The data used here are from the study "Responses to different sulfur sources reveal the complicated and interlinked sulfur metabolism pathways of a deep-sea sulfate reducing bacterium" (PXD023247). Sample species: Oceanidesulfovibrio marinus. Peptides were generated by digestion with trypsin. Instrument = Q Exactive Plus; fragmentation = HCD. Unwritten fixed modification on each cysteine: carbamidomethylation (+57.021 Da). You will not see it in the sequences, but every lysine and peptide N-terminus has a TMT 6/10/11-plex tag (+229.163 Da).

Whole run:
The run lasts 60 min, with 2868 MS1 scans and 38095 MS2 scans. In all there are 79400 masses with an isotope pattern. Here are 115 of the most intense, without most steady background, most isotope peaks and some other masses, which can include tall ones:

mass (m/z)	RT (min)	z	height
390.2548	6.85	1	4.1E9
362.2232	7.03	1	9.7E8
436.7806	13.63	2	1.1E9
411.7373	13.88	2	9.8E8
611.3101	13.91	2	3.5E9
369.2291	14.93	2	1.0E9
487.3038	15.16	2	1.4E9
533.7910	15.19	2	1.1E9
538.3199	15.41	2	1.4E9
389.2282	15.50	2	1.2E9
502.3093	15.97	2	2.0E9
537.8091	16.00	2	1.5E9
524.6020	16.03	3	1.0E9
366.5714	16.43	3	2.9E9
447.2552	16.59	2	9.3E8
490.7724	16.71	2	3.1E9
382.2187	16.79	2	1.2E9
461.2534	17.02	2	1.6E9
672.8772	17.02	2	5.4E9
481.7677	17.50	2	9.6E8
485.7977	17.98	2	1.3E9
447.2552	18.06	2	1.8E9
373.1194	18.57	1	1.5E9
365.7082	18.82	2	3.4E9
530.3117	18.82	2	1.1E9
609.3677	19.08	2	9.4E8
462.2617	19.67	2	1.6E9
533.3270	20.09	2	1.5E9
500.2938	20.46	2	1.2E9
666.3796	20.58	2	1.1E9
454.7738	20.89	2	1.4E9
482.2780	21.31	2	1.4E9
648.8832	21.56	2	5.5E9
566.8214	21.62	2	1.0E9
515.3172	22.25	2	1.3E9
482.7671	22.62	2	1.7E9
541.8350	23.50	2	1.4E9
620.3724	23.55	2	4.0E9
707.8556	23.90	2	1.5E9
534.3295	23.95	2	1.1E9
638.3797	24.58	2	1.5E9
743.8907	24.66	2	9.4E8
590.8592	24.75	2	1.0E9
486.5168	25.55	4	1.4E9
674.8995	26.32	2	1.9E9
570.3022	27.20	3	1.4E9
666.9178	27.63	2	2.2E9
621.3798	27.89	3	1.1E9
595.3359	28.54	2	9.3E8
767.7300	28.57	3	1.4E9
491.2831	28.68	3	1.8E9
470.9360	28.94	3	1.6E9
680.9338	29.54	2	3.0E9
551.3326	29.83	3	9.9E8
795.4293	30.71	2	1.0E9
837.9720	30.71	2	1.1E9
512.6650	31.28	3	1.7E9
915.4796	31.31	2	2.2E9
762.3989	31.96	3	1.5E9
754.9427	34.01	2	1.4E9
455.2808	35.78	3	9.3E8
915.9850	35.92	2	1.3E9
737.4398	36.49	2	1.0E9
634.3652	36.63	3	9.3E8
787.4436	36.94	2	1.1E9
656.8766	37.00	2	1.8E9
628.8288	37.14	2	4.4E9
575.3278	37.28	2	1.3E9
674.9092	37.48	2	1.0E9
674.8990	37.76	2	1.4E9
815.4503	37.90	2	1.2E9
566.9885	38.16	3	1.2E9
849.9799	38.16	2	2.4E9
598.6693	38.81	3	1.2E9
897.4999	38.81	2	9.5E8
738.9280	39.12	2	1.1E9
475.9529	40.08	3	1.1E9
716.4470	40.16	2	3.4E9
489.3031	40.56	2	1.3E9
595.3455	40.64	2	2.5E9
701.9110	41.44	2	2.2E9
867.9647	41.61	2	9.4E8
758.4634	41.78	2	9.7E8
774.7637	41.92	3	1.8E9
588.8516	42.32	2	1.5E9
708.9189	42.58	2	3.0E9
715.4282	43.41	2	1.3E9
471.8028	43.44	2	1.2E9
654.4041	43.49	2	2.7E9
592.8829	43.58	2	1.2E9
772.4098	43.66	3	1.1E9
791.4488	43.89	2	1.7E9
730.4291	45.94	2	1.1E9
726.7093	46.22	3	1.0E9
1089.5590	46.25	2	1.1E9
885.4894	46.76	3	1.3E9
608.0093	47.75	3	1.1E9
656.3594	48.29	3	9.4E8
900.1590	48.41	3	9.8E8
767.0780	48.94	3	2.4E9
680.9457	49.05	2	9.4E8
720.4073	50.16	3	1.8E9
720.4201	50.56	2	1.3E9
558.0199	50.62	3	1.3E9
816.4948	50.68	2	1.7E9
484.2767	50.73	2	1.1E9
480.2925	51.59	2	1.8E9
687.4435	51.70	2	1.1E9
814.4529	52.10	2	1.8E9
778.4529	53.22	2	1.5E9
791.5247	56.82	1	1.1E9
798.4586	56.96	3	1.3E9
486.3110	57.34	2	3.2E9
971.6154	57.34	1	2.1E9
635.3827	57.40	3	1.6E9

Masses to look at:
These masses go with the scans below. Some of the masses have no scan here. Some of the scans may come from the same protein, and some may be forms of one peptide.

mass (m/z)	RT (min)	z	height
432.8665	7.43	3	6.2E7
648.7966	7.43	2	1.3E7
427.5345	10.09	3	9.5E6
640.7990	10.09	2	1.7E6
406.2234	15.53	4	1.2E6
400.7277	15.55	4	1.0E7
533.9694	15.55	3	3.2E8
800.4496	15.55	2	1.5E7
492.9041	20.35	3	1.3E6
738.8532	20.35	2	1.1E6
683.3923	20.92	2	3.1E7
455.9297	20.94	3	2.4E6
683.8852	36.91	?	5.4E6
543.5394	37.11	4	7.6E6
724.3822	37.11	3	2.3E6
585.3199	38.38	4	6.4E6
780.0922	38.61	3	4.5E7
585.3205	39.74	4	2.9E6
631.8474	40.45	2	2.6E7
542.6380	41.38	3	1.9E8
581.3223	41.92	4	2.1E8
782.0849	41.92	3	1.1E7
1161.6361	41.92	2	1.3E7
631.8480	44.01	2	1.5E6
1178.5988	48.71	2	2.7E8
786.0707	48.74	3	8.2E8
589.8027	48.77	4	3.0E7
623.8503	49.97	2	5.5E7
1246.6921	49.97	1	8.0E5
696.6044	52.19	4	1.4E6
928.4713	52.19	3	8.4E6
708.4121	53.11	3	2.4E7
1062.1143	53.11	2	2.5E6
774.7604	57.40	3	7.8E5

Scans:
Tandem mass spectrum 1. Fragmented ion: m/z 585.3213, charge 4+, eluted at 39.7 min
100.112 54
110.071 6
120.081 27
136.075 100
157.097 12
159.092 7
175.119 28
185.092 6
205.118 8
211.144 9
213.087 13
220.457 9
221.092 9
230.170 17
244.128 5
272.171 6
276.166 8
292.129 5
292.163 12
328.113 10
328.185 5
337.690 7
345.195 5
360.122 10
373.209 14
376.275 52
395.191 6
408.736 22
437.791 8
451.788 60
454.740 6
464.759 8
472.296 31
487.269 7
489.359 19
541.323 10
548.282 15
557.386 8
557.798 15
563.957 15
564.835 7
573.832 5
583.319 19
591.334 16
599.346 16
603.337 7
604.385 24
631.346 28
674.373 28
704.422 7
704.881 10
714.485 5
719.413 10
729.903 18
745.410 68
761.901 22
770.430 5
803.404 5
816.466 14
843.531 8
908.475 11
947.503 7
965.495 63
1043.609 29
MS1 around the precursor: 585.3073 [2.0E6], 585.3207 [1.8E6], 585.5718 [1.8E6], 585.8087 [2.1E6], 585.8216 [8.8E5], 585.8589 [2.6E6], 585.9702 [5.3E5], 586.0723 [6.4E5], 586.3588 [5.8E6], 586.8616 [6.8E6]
Call: DLSKPM[+15.9949]DFNPDDIK
Est. probability: 99%
Protein: Periplasmic [NiFe] hydrogenase large subunit (DQK91_07035, A0A6P1ZIP9)
Labelled peaks: {"376.275": "y1", "489.359": "y2", "604.385": "y3", "719.413": "y4", "816.466": "y5", "408.736": "y5++", "345.195": "b1", "451.788": "b4++", "573.832": "b6++", "631.346": "b7++", "704.881": "b8++", "761.901": "b9++", "328.113": "int. PDD", "360.122": "int. PM[+15.9949]D", "120.081": "imm. F", "230.170": "whole tag"}
Probably mixed in: EMLAAYGVS [z=2] - y2 205.118, b3 603.337, b4 674.373, b5 745.410, b6 908.475, b7 965.495

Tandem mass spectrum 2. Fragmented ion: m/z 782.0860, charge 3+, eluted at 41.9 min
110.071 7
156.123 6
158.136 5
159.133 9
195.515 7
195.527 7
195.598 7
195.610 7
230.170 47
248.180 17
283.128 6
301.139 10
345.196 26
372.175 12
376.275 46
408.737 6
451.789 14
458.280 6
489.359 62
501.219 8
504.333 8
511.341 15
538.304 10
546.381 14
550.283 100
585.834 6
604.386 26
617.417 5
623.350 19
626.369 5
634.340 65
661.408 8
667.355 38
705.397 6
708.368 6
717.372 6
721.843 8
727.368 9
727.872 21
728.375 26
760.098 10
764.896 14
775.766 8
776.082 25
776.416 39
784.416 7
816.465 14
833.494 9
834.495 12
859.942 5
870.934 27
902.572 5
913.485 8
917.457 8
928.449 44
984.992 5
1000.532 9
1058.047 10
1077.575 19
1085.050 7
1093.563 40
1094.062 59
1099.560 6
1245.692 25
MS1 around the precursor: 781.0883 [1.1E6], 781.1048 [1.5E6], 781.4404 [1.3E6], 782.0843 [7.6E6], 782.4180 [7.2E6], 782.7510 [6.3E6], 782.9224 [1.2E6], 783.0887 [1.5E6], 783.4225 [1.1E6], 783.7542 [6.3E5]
Call: no reliable match

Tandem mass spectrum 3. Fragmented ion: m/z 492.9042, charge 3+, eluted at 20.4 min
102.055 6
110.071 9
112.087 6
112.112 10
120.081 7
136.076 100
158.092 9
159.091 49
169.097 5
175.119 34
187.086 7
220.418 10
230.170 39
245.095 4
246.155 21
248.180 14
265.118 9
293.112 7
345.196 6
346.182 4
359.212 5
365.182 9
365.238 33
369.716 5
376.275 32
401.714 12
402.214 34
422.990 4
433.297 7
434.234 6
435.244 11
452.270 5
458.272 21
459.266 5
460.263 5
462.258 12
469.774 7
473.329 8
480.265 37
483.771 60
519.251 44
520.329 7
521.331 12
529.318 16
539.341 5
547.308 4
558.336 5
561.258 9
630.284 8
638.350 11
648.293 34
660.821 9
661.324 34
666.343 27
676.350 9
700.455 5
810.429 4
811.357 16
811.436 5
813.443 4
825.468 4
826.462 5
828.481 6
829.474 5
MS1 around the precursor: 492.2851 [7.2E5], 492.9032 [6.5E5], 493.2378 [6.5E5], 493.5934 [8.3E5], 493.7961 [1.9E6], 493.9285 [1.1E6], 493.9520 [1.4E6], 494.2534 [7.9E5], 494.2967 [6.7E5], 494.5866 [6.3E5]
Call: YSWYEGSEAR
Est. probability: 99%
Protein: Periplasmic [NiFe] hydrogenase large subunit (DQK91_07035, A0A6P1ZIP9)
Labelled peaks: {"175.119": "y1", "246.155": "y2", "519.251": "y5", "648.293": "y6", "811.357": "y7", "480.265": "b2", "666.343": "b3", "158.092": "y1-NH3", "630.284": "y6-H2O", "462.258": "b2-H2O", "365.238": "a1", "452.270": "a2", "638.350": "a3", "265.118": "int. YE-CO", "293.112": "int. YE", "102.055": "imm. E", "112.087": "imm. R-NH3", "136.076": "imm. Y", "159.091": "imm. W", "230.170": "whole tag"}

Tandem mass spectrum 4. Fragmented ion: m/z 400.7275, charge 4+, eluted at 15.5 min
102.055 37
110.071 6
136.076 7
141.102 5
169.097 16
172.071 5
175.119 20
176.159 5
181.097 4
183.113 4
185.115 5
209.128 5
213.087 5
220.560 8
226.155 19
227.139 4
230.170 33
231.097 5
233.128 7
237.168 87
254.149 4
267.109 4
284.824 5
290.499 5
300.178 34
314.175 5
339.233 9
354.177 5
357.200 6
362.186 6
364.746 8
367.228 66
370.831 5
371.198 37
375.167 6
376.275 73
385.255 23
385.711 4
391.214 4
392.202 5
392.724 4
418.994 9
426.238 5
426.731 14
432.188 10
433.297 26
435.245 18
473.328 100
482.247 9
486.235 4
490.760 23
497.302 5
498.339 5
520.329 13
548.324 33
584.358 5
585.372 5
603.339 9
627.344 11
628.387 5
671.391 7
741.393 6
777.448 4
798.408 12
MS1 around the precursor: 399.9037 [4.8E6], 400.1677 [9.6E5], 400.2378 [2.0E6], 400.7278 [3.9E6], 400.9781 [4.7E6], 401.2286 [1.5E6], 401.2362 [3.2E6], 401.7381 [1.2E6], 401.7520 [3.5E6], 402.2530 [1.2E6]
Call: HPYNGVTEPK
Est. probability: 99%
Protein: Periplasmic [NiFe] hydrogenase large subunit (DQK91_07035, A0A6P1ZIP9)
Labelled peaks: {"376.275": "y1", "473.328": "y2", "237.168": "y2++", "367.228": "b1", "627.344": "b3", "314.175": "b3++", "741.393": "b4", "371.198": "b4++", "798.408": "b5", "584.358": "y3-H2O", "490.760": "b7-H2O++", "339.233": "a1", "172.071": "int. NG", "213.087": "int. TE-H2O", "231.097": "int. TE", "375.167": "int. PYN", "432.188": "int. PYNG", "102.055": "imm. E", "110.071": "imm. H", "136.076": "imm. Y", "230.170": "whole tag"}

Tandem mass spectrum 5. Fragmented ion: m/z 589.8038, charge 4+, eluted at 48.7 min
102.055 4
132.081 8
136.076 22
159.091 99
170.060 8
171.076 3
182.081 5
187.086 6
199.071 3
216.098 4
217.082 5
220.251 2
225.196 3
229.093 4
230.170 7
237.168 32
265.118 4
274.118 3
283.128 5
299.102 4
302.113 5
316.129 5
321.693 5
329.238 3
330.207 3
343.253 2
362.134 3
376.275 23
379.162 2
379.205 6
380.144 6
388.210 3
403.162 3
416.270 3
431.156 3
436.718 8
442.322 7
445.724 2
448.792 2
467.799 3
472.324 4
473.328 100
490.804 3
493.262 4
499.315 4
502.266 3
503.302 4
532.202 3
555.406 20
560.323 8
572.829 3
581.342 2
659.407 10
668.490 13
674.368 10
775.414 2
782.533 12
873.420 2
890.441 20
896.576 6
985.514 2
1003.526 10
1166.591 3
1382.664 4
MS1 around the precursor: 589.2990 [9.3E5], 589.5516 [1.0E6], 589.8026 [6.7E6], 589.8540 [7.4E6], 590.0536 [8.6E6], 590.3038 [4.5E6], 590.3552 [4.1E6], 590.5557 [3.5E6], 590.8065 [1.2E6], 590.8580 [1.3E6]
Call: VSSGNTDLYTDWEWPK
Est. probability: 99%
Protein: Periplasmic [NiFe] hydrogenase large subunit (DQK91_07035, A0A6P1ZIP9)
Labelled peaks: {"376.275": "y1", "473.328": "y2", "237.168": "y2++", "659.407": "y3", "330.207": "y3++", "329.238": "b1", "416.270": "b2", "503.302": "b3", "560.323": "b4", "674.368": "b5", "775.414": "b6", "890.441": "b7", "1003.526": "b8", "1166.591": "b9", "1382.664": "b11", "321.693": "y3-NH3++", "873.420": "b7-NH3", "985.514": "b8-H2O", "199.071": "int. TD-H2O", "216.098": "int. NT", "217.082": "int. TD", "265.118": "int. YT", "274.118": "int. DW-CO", "302.113": "int. DW", "316.129": "int. WE", "362.134": "int. YTD-H2O", "380.144": "int. YTD", "403.162": "int. TDW", "431.156": "int. DWE", "532.202": "int. TDWE", "102.055": "imm. E", "136.076": "imm. Y", "159.091": "imm. W", "230.170": "whole tag"}

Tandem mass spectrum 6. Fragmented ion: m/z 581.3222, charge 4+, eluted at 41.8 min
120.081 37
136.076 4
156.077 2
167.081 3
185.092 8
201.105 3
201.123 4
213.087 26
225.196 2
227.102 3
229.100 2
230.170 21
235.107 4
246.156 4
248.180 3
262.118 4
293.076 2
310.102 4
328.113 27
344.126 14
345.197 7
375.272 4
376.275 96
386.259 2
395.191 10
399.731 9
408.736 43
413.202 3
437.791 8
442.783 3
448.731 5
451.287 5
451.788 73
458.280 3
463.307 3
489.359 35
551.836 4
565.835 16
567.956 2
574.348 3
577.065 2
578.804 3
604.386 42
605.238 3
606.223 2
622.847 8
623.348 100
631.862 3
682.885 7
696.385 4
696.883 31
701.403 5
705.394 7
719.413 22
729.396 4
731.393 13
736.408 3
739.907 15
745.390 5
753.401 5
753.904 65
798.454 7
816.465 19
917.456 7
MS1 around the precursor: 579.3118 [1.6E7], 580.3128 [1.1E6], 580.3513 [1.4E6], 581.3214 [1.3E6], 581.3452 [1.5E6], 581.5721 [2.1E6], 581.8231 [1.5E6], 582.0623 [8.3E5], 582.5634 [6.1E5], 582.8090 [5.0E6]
Compared with scan 1, the neutral mass is about 16.00 Da lighter. Recurring here: that scan's b1, b4++, y1, y2, y3, y4, y5 and y5++. Moved by the same mass, divided by the ion's charge: scan 1's b6++ to 565.835, b7++ to 623.348, b8++ to 696.883, b9++ to 753.904.
Call: DLSKPMDFNPDDIK
Est. probability: 99%
Protein: Periplasmic [NiFe] hydrogenase large subunit (DQK91_07035, A0A6P1ZIP9)
Labelled peaks: {"376.275": "y1", "489.359": "y2", "604.386": "y3", "719.413": "y4", "816.465": "y5", "408.736": "y5++", "345.197": "b1", "458.280": "b2", "451.788": "b4++", "565.835": "b6++", "623.348": "b7++", "696.883": "b8++", "753.904": "b9++", "917.456": "b12++", "701.403": "y4-H2O", "798.454": "y5-H2O", "399.731": "y5-H2O++", "442.783": "b4-H2O++", "745.390": "b9-NH3++", "577.065": "precursor-NH3++++", "185.092": "int. PD-CO", "201.105": "int. PM-CO", "201.123": "int. LS", "213.087": "int. PD", "229.100": "int. PM", "262.118": "int. FN", "328.113": "int. PDD", "344.126": "int. PMD", "605.238": "int. PMDFN", "120.081": "imm. F", "230.170": "whole tag"}

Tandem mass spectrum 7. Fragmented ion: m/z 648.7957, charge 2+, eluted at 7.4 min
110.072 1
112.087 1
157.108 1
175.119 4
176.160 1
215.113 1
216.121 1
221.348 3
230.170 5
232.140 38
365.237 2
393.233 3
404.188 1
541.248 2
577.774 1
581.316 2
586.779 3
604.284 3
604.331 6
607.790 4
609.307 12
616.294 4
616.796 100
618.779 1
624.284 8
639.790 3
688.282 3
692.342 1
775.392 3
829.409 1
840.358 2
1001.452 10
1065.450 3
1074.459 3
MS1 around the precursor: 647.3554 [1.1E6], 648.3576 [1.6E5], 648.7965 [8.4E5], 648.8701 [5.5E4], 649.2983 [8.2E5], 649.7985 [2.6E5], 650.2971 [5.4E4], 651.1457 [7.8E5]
Call: YTDM[+15.9949]HGDGR
Est. probability: 99%
Protein: Periplasmic [NiFe] hydrogenase large subunit (DQK91_07035, A0A6P1ZIP9)
Labelled peaks: {"175.119": "y1", "232.140": "y2", "404.188": "y4", "541.248": "y5", "688.282": "y6", "393.233": "b1", "609.307": "b3", "1065.450": "b7", "157.108": "y1-H2O", "215.113": "y2-NH3", "624.284": "y6-CH4SO", "840.358": "y8-CH4SO", "692.342": "b4-CH4SO", "829.409": "b5-CH4SO", "1001.452": "b7-CH4SO", "365.237": "a1", "581.316": "a3", "616.796": "precursor-CH4SO++", "639.790": "precursor-H2O++", "110.072": "imm. H", "112.087": "imm. R-NH3", "230.170": "whole tag"}

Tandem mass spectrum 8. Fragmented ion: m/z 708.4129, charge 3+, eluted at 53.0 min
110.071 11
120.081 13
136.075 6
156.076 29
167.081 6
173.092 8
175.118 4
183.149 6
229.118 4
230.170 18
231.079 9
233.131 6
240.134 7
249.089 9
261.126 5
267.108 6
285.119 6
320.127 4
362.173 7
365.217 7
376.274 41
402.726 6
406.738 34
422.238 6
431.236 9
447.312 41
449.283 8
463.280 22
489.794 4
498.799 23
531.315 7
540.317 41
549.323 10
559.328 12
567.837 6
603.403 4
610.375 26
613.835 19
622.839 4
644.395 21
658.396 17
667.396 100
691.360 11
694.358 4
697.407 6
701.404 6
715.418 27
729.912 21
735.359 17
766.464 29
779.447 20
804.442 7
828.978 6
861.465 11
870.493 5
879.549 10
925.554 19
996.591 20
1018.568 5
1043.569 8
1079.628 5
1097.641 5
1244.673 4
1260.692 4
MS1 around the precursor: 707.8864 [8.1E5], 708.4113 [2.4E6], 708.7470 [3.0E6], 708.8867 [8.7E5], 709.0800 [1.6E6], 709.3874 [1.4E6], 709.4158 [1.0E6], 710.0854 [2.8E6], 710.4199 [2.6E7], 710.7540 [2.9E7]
Call: SIEVGPLATM[+15.9949]LVGYAK
Est. probability: 99%
Protein: Periplasmic [NiFe] hydrogenase large subunit (DQK91_07035, A0A6P1ZIP9)
Labelled peaks: {"376.274": "y1", "447.312": "y2", "610.375": "y3", "667.396": "y4", "766.464": "y5", "879.549": "y6", "559.328": "b3", "658.396": "b4", "715.418": "b5", "925.554": "b7", "996.591": "b8", "1097.641": "b9", "1244.673": "b10", "697.407": "b5-H2O", "1079.628": "b9-H2O", "173.092": "int. AT", "229.118": "int. EV", "231.079": "int. TM[+15.9949]-H2O", "233.131": "int. M[+15.9949]L-CO", "249.089": "int. TM[+15.9949]", "261.126": "int. M[+15.9949]L", "320.127": "int. ATM[+15.9949]", "362.173": "int. TM[+15.9949]L", "136.075": "imm. Y", "230.170": "whole tag"}

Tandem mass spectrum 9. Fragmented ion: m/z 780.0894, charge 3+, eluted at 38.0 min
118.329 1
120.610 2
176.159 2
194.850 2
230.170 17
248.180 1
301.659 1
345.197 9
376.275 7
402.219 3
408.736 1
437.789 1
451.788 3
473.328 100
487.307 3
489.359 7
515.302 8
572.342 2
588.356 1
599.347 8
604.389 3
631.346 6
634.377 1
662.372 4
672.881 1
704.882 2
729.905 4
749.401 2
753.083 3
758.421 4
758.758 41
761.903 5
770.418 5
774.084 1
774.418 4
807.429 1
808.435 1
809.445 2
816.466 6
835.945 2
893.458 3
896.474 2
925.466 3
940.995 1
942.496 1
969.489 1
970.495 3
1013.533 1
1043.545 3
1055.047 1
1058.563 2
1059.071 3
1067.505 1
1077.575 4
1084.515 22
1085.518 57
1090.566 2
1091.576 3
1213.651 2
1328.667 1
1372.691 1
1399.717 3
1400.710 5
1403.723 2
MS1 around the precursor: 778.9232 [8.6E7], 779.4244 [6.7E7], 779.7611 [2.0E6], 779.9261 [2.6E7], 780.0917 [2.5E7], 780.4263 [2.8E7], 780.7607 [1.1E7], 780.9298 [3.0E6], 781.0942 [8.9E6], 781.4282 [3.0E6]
Same neutral mass as scan 1, in a different charge state, but 2 min earlier. Recurring here: that scan's b7++, b8++, b9++, y1, y2, y3, y5 and y5++.
Call: DLSKPM[+15.9949]DFNPDDIK
Est. probability: 99%
Protein: Periplasmic [NiFe] hydrogenase large subunit (DQK91_07035, A0A6P1ZIP9)
Labelled peaks: {"376.275": "y1", "489.359": "y2", "604.389": "y3", "816.466": "y5", "408.736": "y5++", "1077.575": "y7", "940.995": "y12++", "345.197": "b1", "451.788": "b4++", "631.346": "b7++", "704.882": "b8++", "761.903": "b9++", "1372.691": "y10-CH4SO", "758.758": "precursor-CH4SO+++", "774.084": "precursor-H2O+++", "774.418": "precursor-NH3+++", "230.170": "whole tag"}

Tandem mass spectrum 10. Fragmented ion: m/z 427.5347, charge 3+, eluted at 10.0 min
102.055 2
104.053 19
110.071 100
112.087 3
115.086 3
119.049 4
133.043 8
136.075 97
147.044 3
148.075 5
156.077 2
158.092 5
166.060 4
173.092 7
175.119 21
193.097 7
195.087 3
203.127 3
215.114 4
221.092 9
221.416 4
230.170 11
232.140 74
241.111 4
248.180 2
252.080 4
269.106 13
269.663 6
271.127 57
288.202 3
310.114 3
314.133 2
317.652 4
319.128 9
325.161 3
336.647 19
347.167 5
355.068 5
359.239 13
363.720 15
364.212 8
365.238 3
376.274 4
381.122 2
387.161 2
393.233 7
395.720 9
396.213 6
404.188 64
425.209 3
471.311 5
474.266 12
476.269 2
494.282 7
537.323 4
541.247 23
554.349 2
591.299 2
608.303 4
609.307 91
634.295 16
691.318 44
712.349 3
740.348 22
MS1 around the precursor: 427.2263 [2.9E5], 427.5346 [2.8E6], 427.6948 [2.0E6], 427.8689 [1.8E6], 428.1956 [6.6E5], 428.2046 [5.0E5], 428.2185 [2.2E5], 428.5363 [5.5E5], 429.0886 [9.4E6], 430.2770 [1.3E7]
Relative to scan 7, the neutral mass is about 15.99 Da lighter. The peaks in common include that scan's b1, b3, y1, y2, y4 and y5.
Call: YTDMHGDGR
Est. probability: 99%
Protein: Periplasmic [NiFe] hydrogenase large subunit (DQK91_07035, A0A6P1ZIP9)
Labelled peaks: {"175.119": "y1", "232.140": "y2", "347.167": "y3", "404.188": "y4", "541.247": "y5", "271.127": "y5++", "336.647": "y6++", "393.233": "b1", "494.282": "b2", "609.307": "b3", "740.348": "b4", "158.092": "y1-NH3", "215.114": "y2-NH3", "387.161": "y4-NH3", "476.269": "b2-H2O", "591.299": "b3-H2O", "365.238": "a1", "712.349": "a4", "195.087": "int. HG", "241.111": "int. MH-CO", "269.106": "int. MH", "310.114": "int. HGD", "104.053": "imm. M", "110.071": "imm. H", "112.087": "imm. R-NH3", "136.075": "imm. Y", "230.170": "whole tag"}

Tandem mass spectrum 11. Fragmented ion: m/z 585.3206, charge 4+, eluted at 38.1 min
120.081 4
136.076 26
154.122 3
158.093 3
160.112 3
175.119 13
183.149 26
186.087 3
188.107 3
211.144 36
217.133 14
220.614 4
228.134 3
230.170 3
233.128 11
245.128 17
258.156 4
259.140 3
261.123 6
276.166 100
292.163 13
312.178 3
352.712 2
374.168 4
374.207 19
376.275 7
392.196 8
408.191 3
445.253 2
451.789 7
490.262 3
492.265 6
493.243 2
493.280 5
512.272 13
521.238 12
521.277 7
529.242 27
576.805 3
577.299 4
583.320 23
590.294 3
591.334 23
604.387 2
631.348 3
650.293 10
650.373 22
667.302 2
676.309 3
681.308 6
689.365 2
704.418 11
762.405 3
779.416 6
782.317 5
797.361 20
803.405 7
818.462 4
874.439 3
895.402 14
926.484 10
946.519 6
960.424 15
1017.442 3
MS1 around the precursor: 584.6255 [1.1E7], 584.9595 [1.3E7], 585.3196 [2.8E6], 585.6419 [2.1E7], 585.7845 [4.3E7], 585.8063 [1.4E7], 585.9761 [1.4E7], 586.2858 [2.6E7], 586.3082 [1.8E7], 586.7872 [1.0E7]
Same precursor as scan 1, but 2 min earlier. The peaks in common include scan 1's b4++, b7++, y1 and y3.
Call: DLSKPM[+15.9949]DFNPDDIK
Est. probability: 90%
Protein: Periplasmic [NiFe] hydrogenase large subunit (DQK91_07035, A0A6P1ZIP9)
Labelled peaks: {"376.275": "y1", "604.387": "y3", "451.789": "b4++", "631.348": "b7++", "120.081": "imm. F", "230.170": "whole tag"}

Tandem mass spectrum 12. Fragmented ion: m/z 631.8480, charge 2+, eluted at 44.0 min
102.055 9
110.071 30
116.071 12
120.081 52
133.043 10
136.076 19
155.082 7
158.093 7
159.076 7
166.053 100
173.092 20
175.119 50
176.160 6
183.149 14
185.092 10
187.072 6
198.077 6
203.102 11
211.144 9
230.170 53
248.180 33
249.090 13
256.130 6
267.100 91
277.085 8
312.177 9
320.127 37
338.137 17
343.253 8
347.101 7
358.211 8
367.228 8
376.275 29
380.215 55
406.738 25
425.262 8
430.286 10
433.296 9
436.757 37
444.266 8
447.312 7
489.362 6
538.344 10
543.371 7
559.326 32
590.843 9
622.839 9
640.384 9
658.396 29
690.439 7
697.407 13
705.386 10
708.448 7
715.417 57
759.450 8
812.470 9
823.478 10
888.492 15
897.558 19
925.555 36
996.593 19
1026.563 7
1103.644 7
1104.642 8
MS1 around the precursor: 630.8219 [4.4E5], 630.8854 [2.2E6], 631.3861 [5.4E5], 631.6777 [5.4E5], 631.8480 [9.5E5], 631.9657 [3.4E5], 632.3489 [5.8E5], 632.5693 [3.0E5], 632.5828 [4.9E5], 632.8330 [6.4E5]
Relative to scan 8, the neutral mass is about 860.54 Da lighter. Shared peaks include scan 8's b3, b4, b5, b7 and b8.
Call: SIEVGPLATM[+15.9949]
Est. probability: 99%
Protein: Periplasmic [NiFe] hydrogenase large subunit (DQK91_07035, A0A6P1ZIP9)
Labelled peaks: {"166.053": "y1", "267.100": "y2", "338.137": "y3", "430.286": "b2", "559.326": "b3", "658.396": "b4", "715.417": "b5", "812.470": "b6", "925.555": "b7", "996.593": "b8", "203.102": "y2-CH4SO", "249.090": "y2-H2O", "320.127": "y3-H2O", "640.384": "b4-H2O", "697.407": "b5-H2O", "897.558": "a7", "622.839": "precursor-H2O++", "102.055": "imm. E", "230.170": "whole tag"}

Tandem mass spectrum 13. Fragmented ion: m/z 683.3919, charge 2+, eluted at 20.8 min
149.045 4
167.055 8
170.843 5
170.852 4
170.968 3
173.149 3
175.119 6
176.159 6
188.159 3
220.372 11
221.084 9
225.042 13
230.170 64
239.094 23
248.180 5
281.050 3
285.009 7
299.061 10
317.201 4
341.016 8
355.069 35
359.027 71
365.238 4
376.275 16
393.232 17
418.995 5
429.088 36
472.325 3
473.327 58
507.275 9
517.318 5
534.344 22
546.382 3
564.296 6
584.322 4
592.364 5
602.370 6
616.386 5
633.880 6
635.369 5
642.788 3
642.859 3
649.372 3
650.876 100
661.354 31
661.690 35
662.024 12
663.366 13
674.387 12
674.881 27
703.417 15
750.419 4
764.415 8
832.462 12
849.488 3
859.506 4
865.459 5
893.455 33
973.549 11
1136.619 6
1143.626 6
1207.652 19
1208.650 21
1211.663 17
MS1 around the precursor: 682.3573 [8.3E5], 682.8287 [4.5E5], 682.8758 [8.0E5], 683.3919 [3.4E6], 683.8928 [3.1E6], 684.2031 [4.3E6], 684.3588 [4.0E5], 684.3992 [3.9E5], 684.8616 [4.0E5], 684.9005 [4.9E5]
Against scan 4, the neutral mass is about 234.11 Da lighter. Shared peaks include that scan's y1 and y2. Moved by the same mass: that scan's b3 to 393.232 (b1 here), b4 to 507.275 (b2 here), b5 to 564.296 (b3 here).
Call: YNGVTEPK
Est. probability: 99%
Protein: Periplasmic [NiFe] hydrogenase large subunit (DQK91_07035, A0A6P1ZIP9)
Labelled peaks: {"376.275": "y1", "473.327": "y2", "602.370": "y3", "703.417": "y4", "859.506": "y6", "973.549": "y7", "393.232": "b1", "507.275": "b2", "564.296": "b3", "663.366": "b4", "764.415": "b5", "893.455": "b6", "365.238": "a1", "635.369": "a4", "865.459": "a6", "674.387": "precursor-H2O++", "674.881": "precursor-NH3++", "230.170": "whole tag"}

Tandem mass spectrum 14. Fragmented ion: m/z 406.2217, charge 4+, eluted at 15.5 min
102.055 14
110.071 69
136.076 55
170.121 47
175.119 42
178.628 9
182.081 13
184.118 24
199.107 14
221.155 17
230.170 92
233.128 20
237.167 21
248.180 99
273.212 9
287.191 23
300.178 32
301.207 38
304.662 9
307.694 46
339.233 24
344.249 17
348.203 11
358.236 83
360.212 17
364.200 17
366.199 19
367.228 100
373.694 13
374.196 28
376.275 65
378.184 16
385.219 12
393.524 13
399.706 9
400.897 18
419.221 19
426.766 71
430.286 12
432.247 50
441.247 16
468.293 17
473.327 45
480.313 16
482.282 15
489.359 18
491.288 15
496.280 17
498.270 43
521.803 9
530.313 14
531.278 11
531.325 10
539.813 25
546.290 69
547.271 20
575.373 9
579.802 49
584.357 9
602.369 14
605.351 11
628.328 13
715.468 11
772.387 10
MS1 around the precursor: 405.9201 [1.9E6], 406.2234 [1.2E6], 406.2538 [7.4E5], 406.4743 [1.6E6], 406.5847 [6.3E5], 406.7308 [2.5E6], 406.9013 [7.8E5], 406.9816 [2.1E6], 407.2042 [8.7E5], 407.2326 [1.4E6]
Relative to scan 4, the neutral mass is about 21.98 Da heavier. The peaks in common include scan 4's b1, y1, y2 and y2++.
Call: HPYNGVTEPK and a sodium ion in place of a proton (+21.982 Da), position not fixed by the fragments
Est. probability: 90%
Protein: Periplasmic [NiFe] hydrogenase large subunit (DQK91_07035, A0A6P1ZIP9)
Labelled peaks: {"376.275": "y1", "473.327": "y2", "237.167": "y2++", "441.247": "y6++", "498.270": "y7++", "579.802": "y8++", "628.328": "y9++", "367.228": "b1", "184.118": "b1++", "399.706": "b5++", "432.247": "y6-H2O++", "339.233": "a1", "110.071": "imm. H", "136.076": "imm. Y", "230.170": "whole tag"}

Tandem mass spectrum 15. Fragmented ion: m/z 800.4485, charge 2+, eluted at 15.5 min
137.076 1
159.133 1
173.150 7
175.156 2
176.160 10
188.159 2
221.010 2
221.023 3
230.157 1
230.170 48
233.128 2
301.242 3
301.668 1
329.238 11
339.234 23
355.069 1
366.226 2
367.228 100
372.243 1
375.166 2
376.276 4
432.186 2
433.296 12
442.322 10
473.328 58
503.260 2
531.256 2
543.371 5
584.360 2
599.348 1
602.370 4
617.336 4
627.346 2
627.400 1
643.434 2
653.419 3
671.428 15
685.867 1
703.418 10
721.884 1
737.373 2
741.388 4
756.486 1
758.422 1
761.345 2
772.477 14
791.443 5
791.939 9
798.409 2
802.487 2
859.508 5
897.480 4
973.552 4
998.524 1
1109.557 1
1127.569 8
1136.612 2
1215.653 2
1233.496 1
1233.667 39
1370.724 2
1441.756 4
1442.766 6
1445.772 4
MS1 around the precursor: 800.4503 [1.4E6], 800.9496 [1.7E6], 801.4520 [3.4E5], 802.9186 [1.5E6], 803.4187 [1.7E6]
The same neutral mass as scan 4, in a different charge state and at about the same time. Shared peaks include scan 4's b1, b3, b4, b5, y1 and y2.
Call: HPYNGVTEPK
Est. probability: 99%
Protein: Periplasmic [NiFe] hydrogenase large subunit (DQK91_07035, A0A6P1ZIP9)
Labelled peaks: {"376.276": "y1", "473.328": "y2", "602.370": "y3", "703.418": "y4", "802.487": "y5", "859.508": "y6", "973.552": "y7", "1136.612": "y8", "1233.667": "y9", "617.336": "y9++", "367.228": "b1", "627.346": "b3", "741.388": "b4", "798.409": "b5", "897.480": "b6", "998.524": "b7", "1127.569": "b8", "584.360": "y3-H2O", "1215.653": "y9-H2O", "1109.557": "b8-H2O", "339.234": "a1", "599.348": "a3", "791.443": "precursor-H2O++", "791.939": "precursor-NH3++", "375.166": "int. PYN", "432.186": "int. PYNG", "531.256": "int. PYNGV", "230.170": "whole tag"}

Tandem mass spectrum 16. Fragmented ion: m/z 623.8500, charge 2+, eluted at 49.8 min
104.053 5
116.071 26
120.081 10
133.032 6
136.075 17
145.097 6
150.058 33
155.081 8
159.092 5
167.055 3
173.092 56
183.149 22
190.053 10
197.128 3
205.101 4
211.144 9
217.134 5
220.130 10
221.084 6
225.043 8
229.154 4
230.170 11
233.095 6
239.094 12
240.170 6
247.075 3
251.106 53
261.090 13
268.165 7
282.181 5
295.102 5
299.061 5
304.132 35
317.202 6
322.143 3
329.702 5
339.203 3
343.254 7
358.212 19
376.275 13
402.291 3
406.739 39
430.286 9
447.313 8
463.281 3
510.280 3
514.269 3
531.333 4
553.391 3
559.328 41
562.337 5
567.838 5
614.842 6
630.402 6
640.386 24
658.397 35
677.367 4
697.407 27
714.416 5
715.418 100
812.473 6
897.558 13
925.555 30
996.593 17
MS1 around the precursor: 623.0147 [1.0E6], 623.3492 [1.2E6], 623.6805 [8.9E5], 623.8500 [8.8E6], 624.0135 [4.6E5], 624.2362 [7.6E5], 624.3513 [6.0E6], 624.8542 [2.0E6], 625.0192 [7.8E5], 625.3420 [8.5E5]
Relative to scan 12, the neutral mass is about 16.00 Da lighter. Recurring here: that scan's b2, b3, b4, b5, b6, b7 and b8. Moved by the same mass: that scan's y1 to 150.058, y2 to 251.106, y3 to 322.143.
Call: SIEVGPLATM
Est. probability: 99%
Protein: Periplasmic [NiFe] hydrogenase large subunit (DQK91_07035, A0A6P1ZIP9)
Labelled peaks: {"150.058": "y1", "251.106": "y2", "322.143": "y3", "317.202": "b1", "430.286": "b2", "559.328": "b3", "658.397": "b4", "715.418": "b5", "812.473": "b6", "925.555": "b7", "996.593": "b8", "233.095": "y2-H2O", "304.132": "y3-H2O", "514.269": "y5-H2O", "640.386": "b4-H2O", "697.407": "b5-H2O", "402.291": "a2", "531.333": "a3", "630.402": "a4", "897.558": "a7", "614.842": "precursor-H2O++", "145.097": "int. AT-CO", "155.081": "int. GP", "173.092": "int. AT", "183.149": "int. PL-CO", "211.144": "int. PL", "268.165": "int. GPL", "282.181": "int. PLA", "339.203": "int. GPLA", "104.053": "imm. M", "230.170": "whole tag"}

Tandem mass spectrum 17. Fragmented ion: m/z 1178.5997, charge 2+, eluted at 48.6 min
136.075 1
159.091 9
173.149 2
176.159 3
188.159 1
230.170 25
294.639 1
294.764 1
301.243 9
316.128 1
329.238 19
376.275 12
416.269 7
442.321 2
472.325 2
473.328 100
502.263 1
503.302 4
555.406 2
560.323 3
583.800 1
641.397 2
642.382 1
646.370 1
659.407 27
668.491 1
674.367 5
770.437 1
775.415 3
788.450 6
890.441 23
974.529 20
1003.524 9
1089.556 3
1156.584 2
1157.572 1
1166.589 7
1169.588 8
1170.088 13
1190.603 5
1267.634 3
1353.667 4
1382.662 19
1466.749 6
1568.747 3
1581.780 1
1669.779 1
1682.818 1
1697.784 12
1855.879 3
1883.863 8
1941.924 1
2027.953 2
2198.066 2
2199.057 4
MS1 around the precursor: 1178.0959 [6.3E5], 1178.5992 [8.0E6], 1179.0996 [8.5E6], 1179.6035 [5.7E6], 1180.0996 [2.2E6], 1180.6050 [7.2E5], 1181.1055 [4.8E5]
The same neutral mass as scan 5, at another charge and at about the same time. Shared peaks include scan 5's b6, b7, b8, b9, b11, y1, y2 and y3.
Call: VSSGNTDLYTDWEWPK
Est. probability: 99%
Protein: Periplasmic [NiFe] hydrogenase large subunit (DQK91_07035, A0A6P1ZIP9)
Labelled peaks: {"376.275": "y1", "473.328": "y2", "659.407": "y3", "788.450": "y4", "974.529": "y5", "1089.556": "y6", "1190.603": "y7", "1353.667": "y8", "1466.749": "y9", "1581.780": "y10", "1682.818": "y11", "2027.953": "y15", "329.238": "b1", "416.269": "b2", "503.302": "b3", "560.323": "b4", "674.367": "b5", "775.415": "b6", "890.441": "b7", "1003.524": "b8", "1166.589": "b9", "1267.634": "b10", "1382.662": "b11", "1568.747": "b12", "1697.784": "b13", "1883.863": "b14", "641.397": "y3-H2O", "642.382": "y3-NH3", "770.437": "y4-H2O", "301.243": "a1", "646.370": "a5", "1669.779": "a13", "1855.879": "a14", "1169.588": "precursor-H2O++", "1170.088": "precursor-NH3++", "316.128": "int. WE", "136.075": "imm. Y", "159.091": "imm. W", "230.170": "whole tag"}

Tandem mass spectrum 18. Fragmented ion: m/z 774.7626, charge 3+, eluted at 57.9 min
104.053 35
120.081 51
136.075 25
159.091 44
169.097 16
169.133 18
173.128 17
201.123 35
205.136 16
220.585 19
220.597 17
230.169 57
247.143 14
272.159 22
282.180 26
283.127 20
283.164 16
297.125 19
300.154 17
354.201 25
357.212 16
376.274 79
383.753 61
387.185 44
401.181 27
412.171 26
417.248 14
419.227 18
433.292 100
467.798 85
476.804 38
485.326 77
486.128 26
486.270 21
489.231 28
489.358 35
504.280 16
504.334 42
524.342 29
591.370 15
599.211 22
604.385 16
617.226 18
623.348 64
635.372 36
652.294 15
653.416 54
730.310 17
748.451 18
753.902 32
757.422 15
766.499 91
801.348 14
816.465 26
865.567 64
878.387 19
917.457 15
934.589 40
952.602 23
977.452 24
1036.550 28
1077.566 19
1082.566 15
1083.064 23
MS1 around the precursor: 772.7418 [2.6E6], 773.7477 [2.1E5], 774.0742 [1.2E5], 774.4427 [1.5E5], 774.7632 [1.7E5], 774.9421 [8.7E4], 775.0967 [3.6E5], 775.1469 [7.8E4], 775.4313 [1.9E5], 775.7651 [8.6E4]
Same neutral mass as scan 6, at another charge, but 16 min later. Recurring here: that scan's b7++, b9++, b12++, y1, y2, y3 and y5.
Call: DLSKPMDFNPDDIK
Est. probability: 90%
Protein: Periplasmic [NiFe] hydrogenase large subunit (DQK91_07035, A0A6P1ZIP9)
Labelled peaks: {"376.274": "y1", "489.358": "y2", "604.385": "y3", "816.465": "y5", "1077.566": "y7", "623.348": "b7++", "753.902": "b9++", "917.457": "b12++", "104.053": "imm. M", "120.081": "imm. F", "230.169": "whole tag"}

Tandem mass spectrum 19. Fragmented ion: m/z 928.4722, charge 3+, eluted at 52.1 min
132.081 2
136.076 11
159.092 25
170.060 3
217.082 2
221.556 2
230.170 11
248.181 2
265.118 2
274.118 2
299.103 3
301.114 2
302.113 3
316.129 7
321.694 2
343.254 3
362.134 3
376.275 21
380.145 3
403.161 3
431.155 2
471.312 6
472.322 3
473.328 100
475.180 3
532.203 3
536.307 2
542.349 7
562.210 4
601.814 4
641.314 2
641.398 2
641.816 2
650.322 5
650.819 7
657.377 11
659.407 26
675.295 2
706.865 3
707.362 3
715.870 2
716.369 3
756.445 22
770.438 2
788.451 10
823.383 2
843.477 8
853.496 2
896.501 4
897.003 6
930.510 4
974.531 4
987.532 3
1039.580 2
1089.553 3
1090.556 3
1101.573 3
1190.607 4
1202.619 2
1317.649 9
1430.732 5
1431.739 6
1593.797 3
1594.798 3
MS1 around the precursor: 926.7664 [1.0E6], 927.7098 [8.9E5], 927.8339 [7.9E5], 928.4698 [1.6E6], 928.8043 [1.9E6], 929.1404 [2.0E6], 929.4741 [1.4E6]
Compared with scan 5, this peptide measures about 427.21 Da heavier. Recurring here: scan 5's y1, y2 and y3. Shifted by that mass: that scan's b1 to 756.445 (b5 here), b2 to 843.477 (b6 here), b3 to 930.510 (b7 here), b4 to 987.532 (b8 here), b5 to 1101.573 (b9 here).
Call: LQAN[+0.9840]VSSGNTDLYTDWEWPK
Est. probability: 99%
Protein: Periplasmic [NiFe] hydrogenase large subunit (DQK91_07035, A0A6P1ZIP9)
Labelled peaks: {"376.275": "y1", "473.328": "y2", "659.407": "y3", "788.451": "y4", "974.531": "y5", "1089.553": "y6", "1190.607": "y7", "343.254": "b1", "471.312": "b2", "542.349": "b3", "657.377": "b4", "756.445": "b5", "843.477": "b6", "930.510": "b7", "987.532": "b8", "1101.573": "b9", "1202.619": "b10", "1317.649": "b11", "1430.732": "b12", "1593.797": "b13", "641.398": "y3-H2O", "321.694": "y3-NH3++", "770.438": "y4-H2O", "217.082": "int. TD", "265.118": "int. YT", "274.118": "int. DW-CO", "302.113": "int. DW", "316.129": "int. WE", "362.134": "int. YTD-H2O", "380.145": "int. YTD", "403.161": "int. TDW", "431.155": "int. DWE", "532.203": "int. TDWE", "136.076": "imm. Y", "159.092": "imm. W", "230.170": "whole tag", "1090.556": "y6 isotope", "1431.739": "b12 isotope", "1594.798": "b13 isotope"}

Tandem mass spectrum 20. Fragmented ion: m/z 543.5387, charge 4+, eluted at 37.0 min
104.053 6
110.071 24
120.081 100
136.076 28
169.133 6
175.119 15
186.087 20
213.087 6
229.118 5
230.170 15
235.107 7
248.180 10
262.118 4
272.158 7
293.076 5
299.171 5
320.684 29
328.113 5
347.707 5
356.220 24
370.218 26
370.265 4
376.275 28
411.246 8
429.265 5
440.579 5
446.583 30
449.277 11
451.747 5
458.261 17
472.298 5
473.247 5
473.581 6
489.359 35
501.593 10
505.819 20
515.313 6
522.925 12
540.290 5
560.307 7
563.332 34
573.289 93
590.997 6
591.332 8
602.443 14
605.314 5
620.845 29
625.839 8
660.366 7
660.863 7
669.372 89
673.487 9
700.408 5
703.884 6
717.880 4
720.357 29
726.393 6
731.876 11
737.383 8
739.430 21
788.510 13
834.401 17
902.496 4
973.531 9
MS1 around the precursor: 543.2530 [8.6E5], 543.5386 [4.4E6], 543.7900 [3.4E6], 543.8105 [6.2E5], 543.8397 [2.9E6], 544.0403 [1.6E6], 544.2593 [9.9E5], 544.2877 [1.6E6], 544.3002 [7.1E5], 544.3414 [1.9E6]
Call: PMDFNPDDIKEHVR
Est. probability: 99%
Protein: Periplasmic [NiFe] hydrogenase large subunit (DQK91_07035, A0A6P1ZIP9)
Labelled peaks: {"175.119": "y1", "411.246": "y3", "540.290": "y4", "449.277": "y5++", "505.819": "y6++", "563.332": "y7++", "620.845": "y8++", "669.372": "y9++", "446.583": "y9+++", "726.393": "y10++", "458.261": "b2", "573.289": "b3", "720.357": "b4", "834.401": "b5", "660.366": "y9-H2O++", "660.863": "y9-NH3++", "717.880": "y10-NH3++", "213.087": "int. PD", "229.118": "int. DI", "262.118": "int. FN", "328.113": "int. PDD", "104.053": "imm. M", "110.071": "imm. H", "120.081": "imm. F", "230.170": "whole tag"}

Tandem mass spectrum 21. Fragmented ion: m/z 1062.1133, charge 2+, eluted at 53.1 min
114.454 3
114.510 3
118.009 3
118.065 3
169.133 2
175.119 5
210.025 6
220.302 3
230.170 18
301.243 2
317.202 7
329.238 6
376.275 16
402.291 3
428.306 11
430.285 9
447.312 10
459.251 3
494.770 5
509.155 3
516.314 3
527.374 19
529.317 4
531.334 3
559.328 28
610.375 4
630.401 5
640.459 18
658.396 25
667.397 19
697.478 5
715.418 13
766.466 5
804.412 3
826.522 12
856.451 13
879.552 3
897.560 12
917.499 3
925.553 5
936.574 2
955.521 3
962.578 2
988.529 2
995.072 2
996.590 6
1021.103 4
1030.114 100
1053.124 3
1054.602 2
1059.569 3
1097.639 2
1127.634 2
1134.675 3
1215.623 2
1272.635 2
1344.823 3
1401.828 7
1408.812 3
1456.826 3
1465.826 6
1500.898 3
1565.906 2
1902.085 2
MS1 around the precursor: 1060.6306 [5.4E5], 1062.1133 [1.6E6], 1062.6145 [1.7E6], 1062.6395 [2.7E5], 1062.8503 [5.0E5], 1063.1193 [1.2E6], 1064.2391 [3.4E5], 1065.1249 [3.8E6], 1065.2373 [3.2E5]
The same neutral mass as scan 8, in a different charge state and at about the same time. Recurring here: that scan's b8, b9, y1, y2, y3, y4, y5 and y6.
Call: SIEVGPLATM[+15.9949]LVGYAK
Est. probability: 99%
Protein: Periplasmic [NiFe] hydrogenase large subunit (DQK91_07035, A0A6P1ZIP9)
Labelled peaks: {"376.275": "y1", "447.312": "y2", "610.375": "y3", "667.397": "y4", "766.466": "y5", "879.552": "y6", "1127.634": "y8", "1408.812": "y11", "1465.826": "y12", "317.202": "b1", "430.285": "b2", "559.328": "b3", "658.396": "b4", "715.418": "b5", "925.553": "b7", "996.590": "b8", "1097.639": "b9", "1456.826": "b12", "1134.675": "y9-CH4SO", "1401.828": "y12-CH4SO", "1500.898": "y13-CH4SO", "402.291": "a2", "531.334": "a3", "630.401": "a4", "897.560": "a7", "1030.114": "precursor-CH4SO++", "230.170": "whole tag"}

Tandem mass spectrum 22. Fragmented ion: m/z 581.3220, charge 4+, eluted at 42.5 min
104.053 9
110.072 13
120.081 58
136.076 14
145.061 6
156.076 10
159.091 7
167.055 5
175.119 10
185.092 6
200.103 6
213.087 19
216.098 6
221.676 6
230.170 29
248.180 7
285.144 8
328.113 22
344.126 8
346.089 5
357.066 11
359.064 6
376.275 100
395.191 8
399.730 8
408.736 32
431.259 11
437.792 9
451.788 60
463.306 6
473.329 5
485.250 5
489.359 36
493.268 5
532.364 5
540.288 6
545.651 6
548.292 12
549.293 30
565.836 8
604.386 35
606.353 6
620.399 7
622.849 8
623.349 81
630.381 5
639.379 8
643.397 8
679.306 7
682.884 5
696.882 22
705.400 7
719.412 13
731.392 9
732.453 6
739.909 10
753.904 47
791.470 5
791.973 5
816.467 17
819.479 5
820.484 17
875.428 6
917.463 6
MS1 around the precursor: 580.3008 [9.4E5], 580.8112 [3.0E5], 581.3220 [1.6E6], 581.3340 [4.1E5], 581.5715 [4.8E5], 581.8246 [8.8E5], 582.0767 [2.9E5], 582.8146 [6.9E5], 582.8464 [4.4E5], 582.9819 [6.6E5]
Same precursor as scan 6. Recurring here: scan 6's b9++, b12++, y1, y2, y3, y4, y5 and y5++.
Call: DLSKPMDFNPDDIK
Est. probability: 99%
Protein: Periplasmic [NiFe] hydrogenase large subunit (DQK91_07035, A0A6P1ZIP9)
Labelled peaks: {"376.275": "y1", "489.359": "y2", "604.386": "y3", "719.412": "y4", "816.467": "y5", "408.736": "y5++", "451.788": "b4++", "565.836": "b6++", "623.349": "b7++", "696.882": "b8++", "753.904": "b9++", "917.463": "b12++", "399.730": "y5-H2O++", "185.092": "int. PD-CO", "213.087": "int. PD", "328.113": "int. PDD", "344.126": "int. PMD", "104.053": "imm. M", "120.081": "imm. F", "230.170": "whole tag"}

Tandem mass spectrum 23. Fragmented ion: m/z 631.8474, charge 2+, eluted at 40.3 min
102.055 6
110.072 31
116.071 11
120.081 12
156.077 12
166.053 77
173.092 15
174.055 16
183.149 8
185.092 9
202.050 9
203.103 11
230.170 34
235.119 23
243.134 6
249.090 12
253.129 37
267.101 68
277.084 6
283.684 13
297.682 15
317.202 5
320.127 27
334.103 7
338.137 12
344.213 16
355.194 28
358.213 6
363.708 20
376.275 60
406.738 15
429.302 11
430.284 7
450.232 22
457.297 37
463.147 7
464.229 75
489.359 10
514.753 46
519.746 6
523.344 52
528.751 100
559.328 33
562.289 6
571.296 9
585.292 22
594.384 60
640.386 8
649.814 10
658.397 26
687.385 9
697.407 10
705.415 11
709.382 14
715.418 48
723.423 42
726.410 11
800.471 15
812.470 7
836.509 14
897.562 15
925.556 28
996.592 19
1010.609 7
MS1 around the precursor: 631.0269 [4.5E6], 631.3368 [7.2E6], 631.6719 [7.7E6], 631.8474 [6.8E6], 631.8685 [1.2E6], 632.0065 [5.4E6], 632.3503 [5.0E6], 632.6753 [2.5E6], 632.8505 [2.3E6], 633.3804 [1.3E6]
Same precursor as scan 12, but 4 min earlier. Shared peaks include that scan's b4, b5, b6, b7, b8, y1, y2 and y3.
Call: SIEVGPLATM[+15.9949]
Est. probability: 99%
Protein: Periplasmic [NiFe] hydrogenase large subunit (DQK91_07035, A0A6P1ZIP9)
Labelled peaks: {"166.053": "y1", "267.101": "y2", "338.137": "y3", "317.202": "b1", "430.284": "b2", "559.328": "b3", "658.397": "b4", "715.418": "b5", "812.470": "b6", "925.556": "b7", "996.592": "b8", "203.103": "y2-CH4SO", "249.090": "y2-H2O", "320.127": "y3-H2O", "640.386": "b4-H2O", "697.407": "b5-H2O", "897.562": "a7", "102.055": "imm. E", "230.170": "whole tag"}

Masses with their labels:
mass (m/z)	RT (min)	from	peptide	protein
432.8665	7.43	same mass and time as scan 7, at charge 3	YTDM[+15.9949]HGDGR	Periplasmic [NiFe] hydrogenase large subunit (A0A6P1ZIP9)
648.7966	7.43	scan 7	YTDM[+15.9949]HGDGR	Periplasmic [NiFe] hydrogenase large subunit (A0A6P1ZIP9)
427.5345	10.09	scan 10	YTDMHGDGR	Periplasmic [NiFe] hydrogenase large subunit (A0A6P1ZIP9)
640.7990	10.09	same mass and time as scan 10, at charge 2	YTDMHGDGR	Periplasmic [NiFe] hydrogenase large subunit (A0A6P1ZIP9)
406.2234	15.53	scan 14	HPYNGVTEPK with a sodium ion in place of a proton (+21.982 Da); the site is not settled	Periplasmic [NiFe] hydrogenase large subunit (A0A6P1ZIP9)
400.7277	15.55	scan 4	HPYNGVTEPK	Periplasmic [NiFe] hydrogenase large subunit (A0A6P1ZIP9)
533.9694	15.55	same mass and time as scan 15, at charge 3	HPYNGVTEPK	Periplasmic [NiFe] hydrogenase large subunit (A0A6P1ZIP9)
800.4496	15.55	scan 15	HPYNGVTEPK	Periplasmic [NiFe] hydrogenase large subunit (A0A6P1ZIP9)
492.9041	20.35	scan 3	YSWYEGSEAR	Periplasmic [NiFe] hydrogenase large subunit (A0A6P1ZIP9)
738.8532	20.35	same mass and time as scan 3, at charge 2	YSWYEGSEAR	Periplasmic [NiFe] hydrogenase large subunit (A0A6P1ZIP9)
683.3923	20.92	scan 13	YNGVTEPK	Periplasmic [NiFe] hydrogenase large subunit (A0A6P1ZIP9)
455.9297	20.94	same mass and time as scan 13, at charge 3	YNGVTEPK	Periplasmic [NiFe] hydrogenase large subunit (A0A6P1ZIP9)
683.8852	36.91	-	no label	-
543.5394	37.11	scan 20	PMDFNPDDIKEHVR	Periplasmic [NiFe] hydrogenase large subunit (A0A6P1ZIP9)
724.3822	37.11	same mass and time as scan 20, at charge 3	PMDFNPDDIKEHVR	Periplasmic [NiFe] hydrogenase large subunit (A0A6P1ZIP9)
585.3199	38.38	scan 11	DLSKPM[+15.9949]DFNPDDIK	Periplasmic [NiFe] hydrogenase large subunit (A0A6P1ZIP9)
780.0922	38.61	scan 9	DLSKPM[+15.9949]DFNPDDIK	Periplasmic [NiFe] hydrogenase large subunit (A0A6P1ZIP9)
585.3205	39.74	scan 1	DLSKPM[+15.9949]DFNPDDIK	Periplasmic [NiFe] hydrogenase large subunit (A0A6P1ZIP9)
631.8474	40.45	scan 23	SIEVGPLATM[+15.9949]	Periplasmic [NiFe] hydrogenase large subunit (A0A6P1ZIP9)
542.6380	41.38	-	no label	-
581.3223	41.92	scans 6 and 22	DLSKPMDFNPDDIK	Periplasmic [NiFe] hydrogenase large subunit (A0A6P1ZIP9)
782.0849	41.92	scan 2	no label	-
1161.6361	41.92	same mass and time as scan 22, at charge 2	DLSKPMDFNPDDIK	Periplasmic [NiFe] hydrogenase large subunit (A0A6P1ZIP9)
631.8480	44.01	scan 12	SIEVGPLATM[+15.9949]	Periplasmic [NiFe] hydrogenase large subunit (A0A6P1ZIP9)
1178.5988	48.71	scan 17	VSSGNTDLYTDWEWPK	Periplasmic [NiFe] hydrogenase large subunit (A0A6P1ZIP9)
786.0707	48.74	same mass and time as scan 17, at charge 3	VSSGNTDLYTDWEWPK	Periplasmic [NiFe] hydrogenase large subunit (A0A6P1ZIP9)
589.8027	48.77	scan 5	VSSGNTDLYTDWEWPK	Periplasmic [NiFe] hydrogenase large subunit (A0A6P1ZIP9)
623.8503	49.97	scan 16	SIEVGPLATM	Periplasmic [NiFe] hydrogenase large subunit (A0A6P1ZIP9)
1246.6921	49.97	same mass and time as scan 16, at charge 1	SIEVGPLATM	Periplasmic [NiFe] hydrogenase large subunit (A0A6P1ZIP9)
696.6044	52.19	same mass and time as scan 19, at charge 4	LQAN[+0.9840]VSSGNTDLYTDWEWPK	Periplasmic [NiFe] hydrogenase large subunit (A0A6P1ZIP9)
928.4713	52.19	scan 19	LQAN[+0.9840]VSSGNTDLYTDWEWPK	Periplasmic [NiFe] hydrogenase large subunit (A0A6P1ZIP9)
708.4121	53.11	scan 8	SIEVGPLATM[+15.9949]LVGYAK	Periplasmic [NiFe] hydrogenase large subunit (A0A6P1ZIP9)
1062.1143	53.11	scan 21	SIEVGPLATM[+15.9949]LVGYAK	Periplasmic [NiFe] hydrogenase large subunit (A0A6P1ZIP9)
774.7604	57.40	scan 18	DLSKPMDFNPDDIK	Periplasmic [NiFe] hydrogenase large subunit (A0A6P1ZIP9)

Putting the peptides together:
- Scans 1, 3, 4, 5, 6, 7, 8, 9, 10, 11, 12, 13, 14, 15, 16, 17, 18, 19, 20, 21, 22 and 23: 10 peptides of Periplasmic [NiFe] hydrogenase large subunit (DQK91_07035, A0A6P1ZIP9). These scans cover residues 310-356, 369-384 and 435-454 of its 554 residues.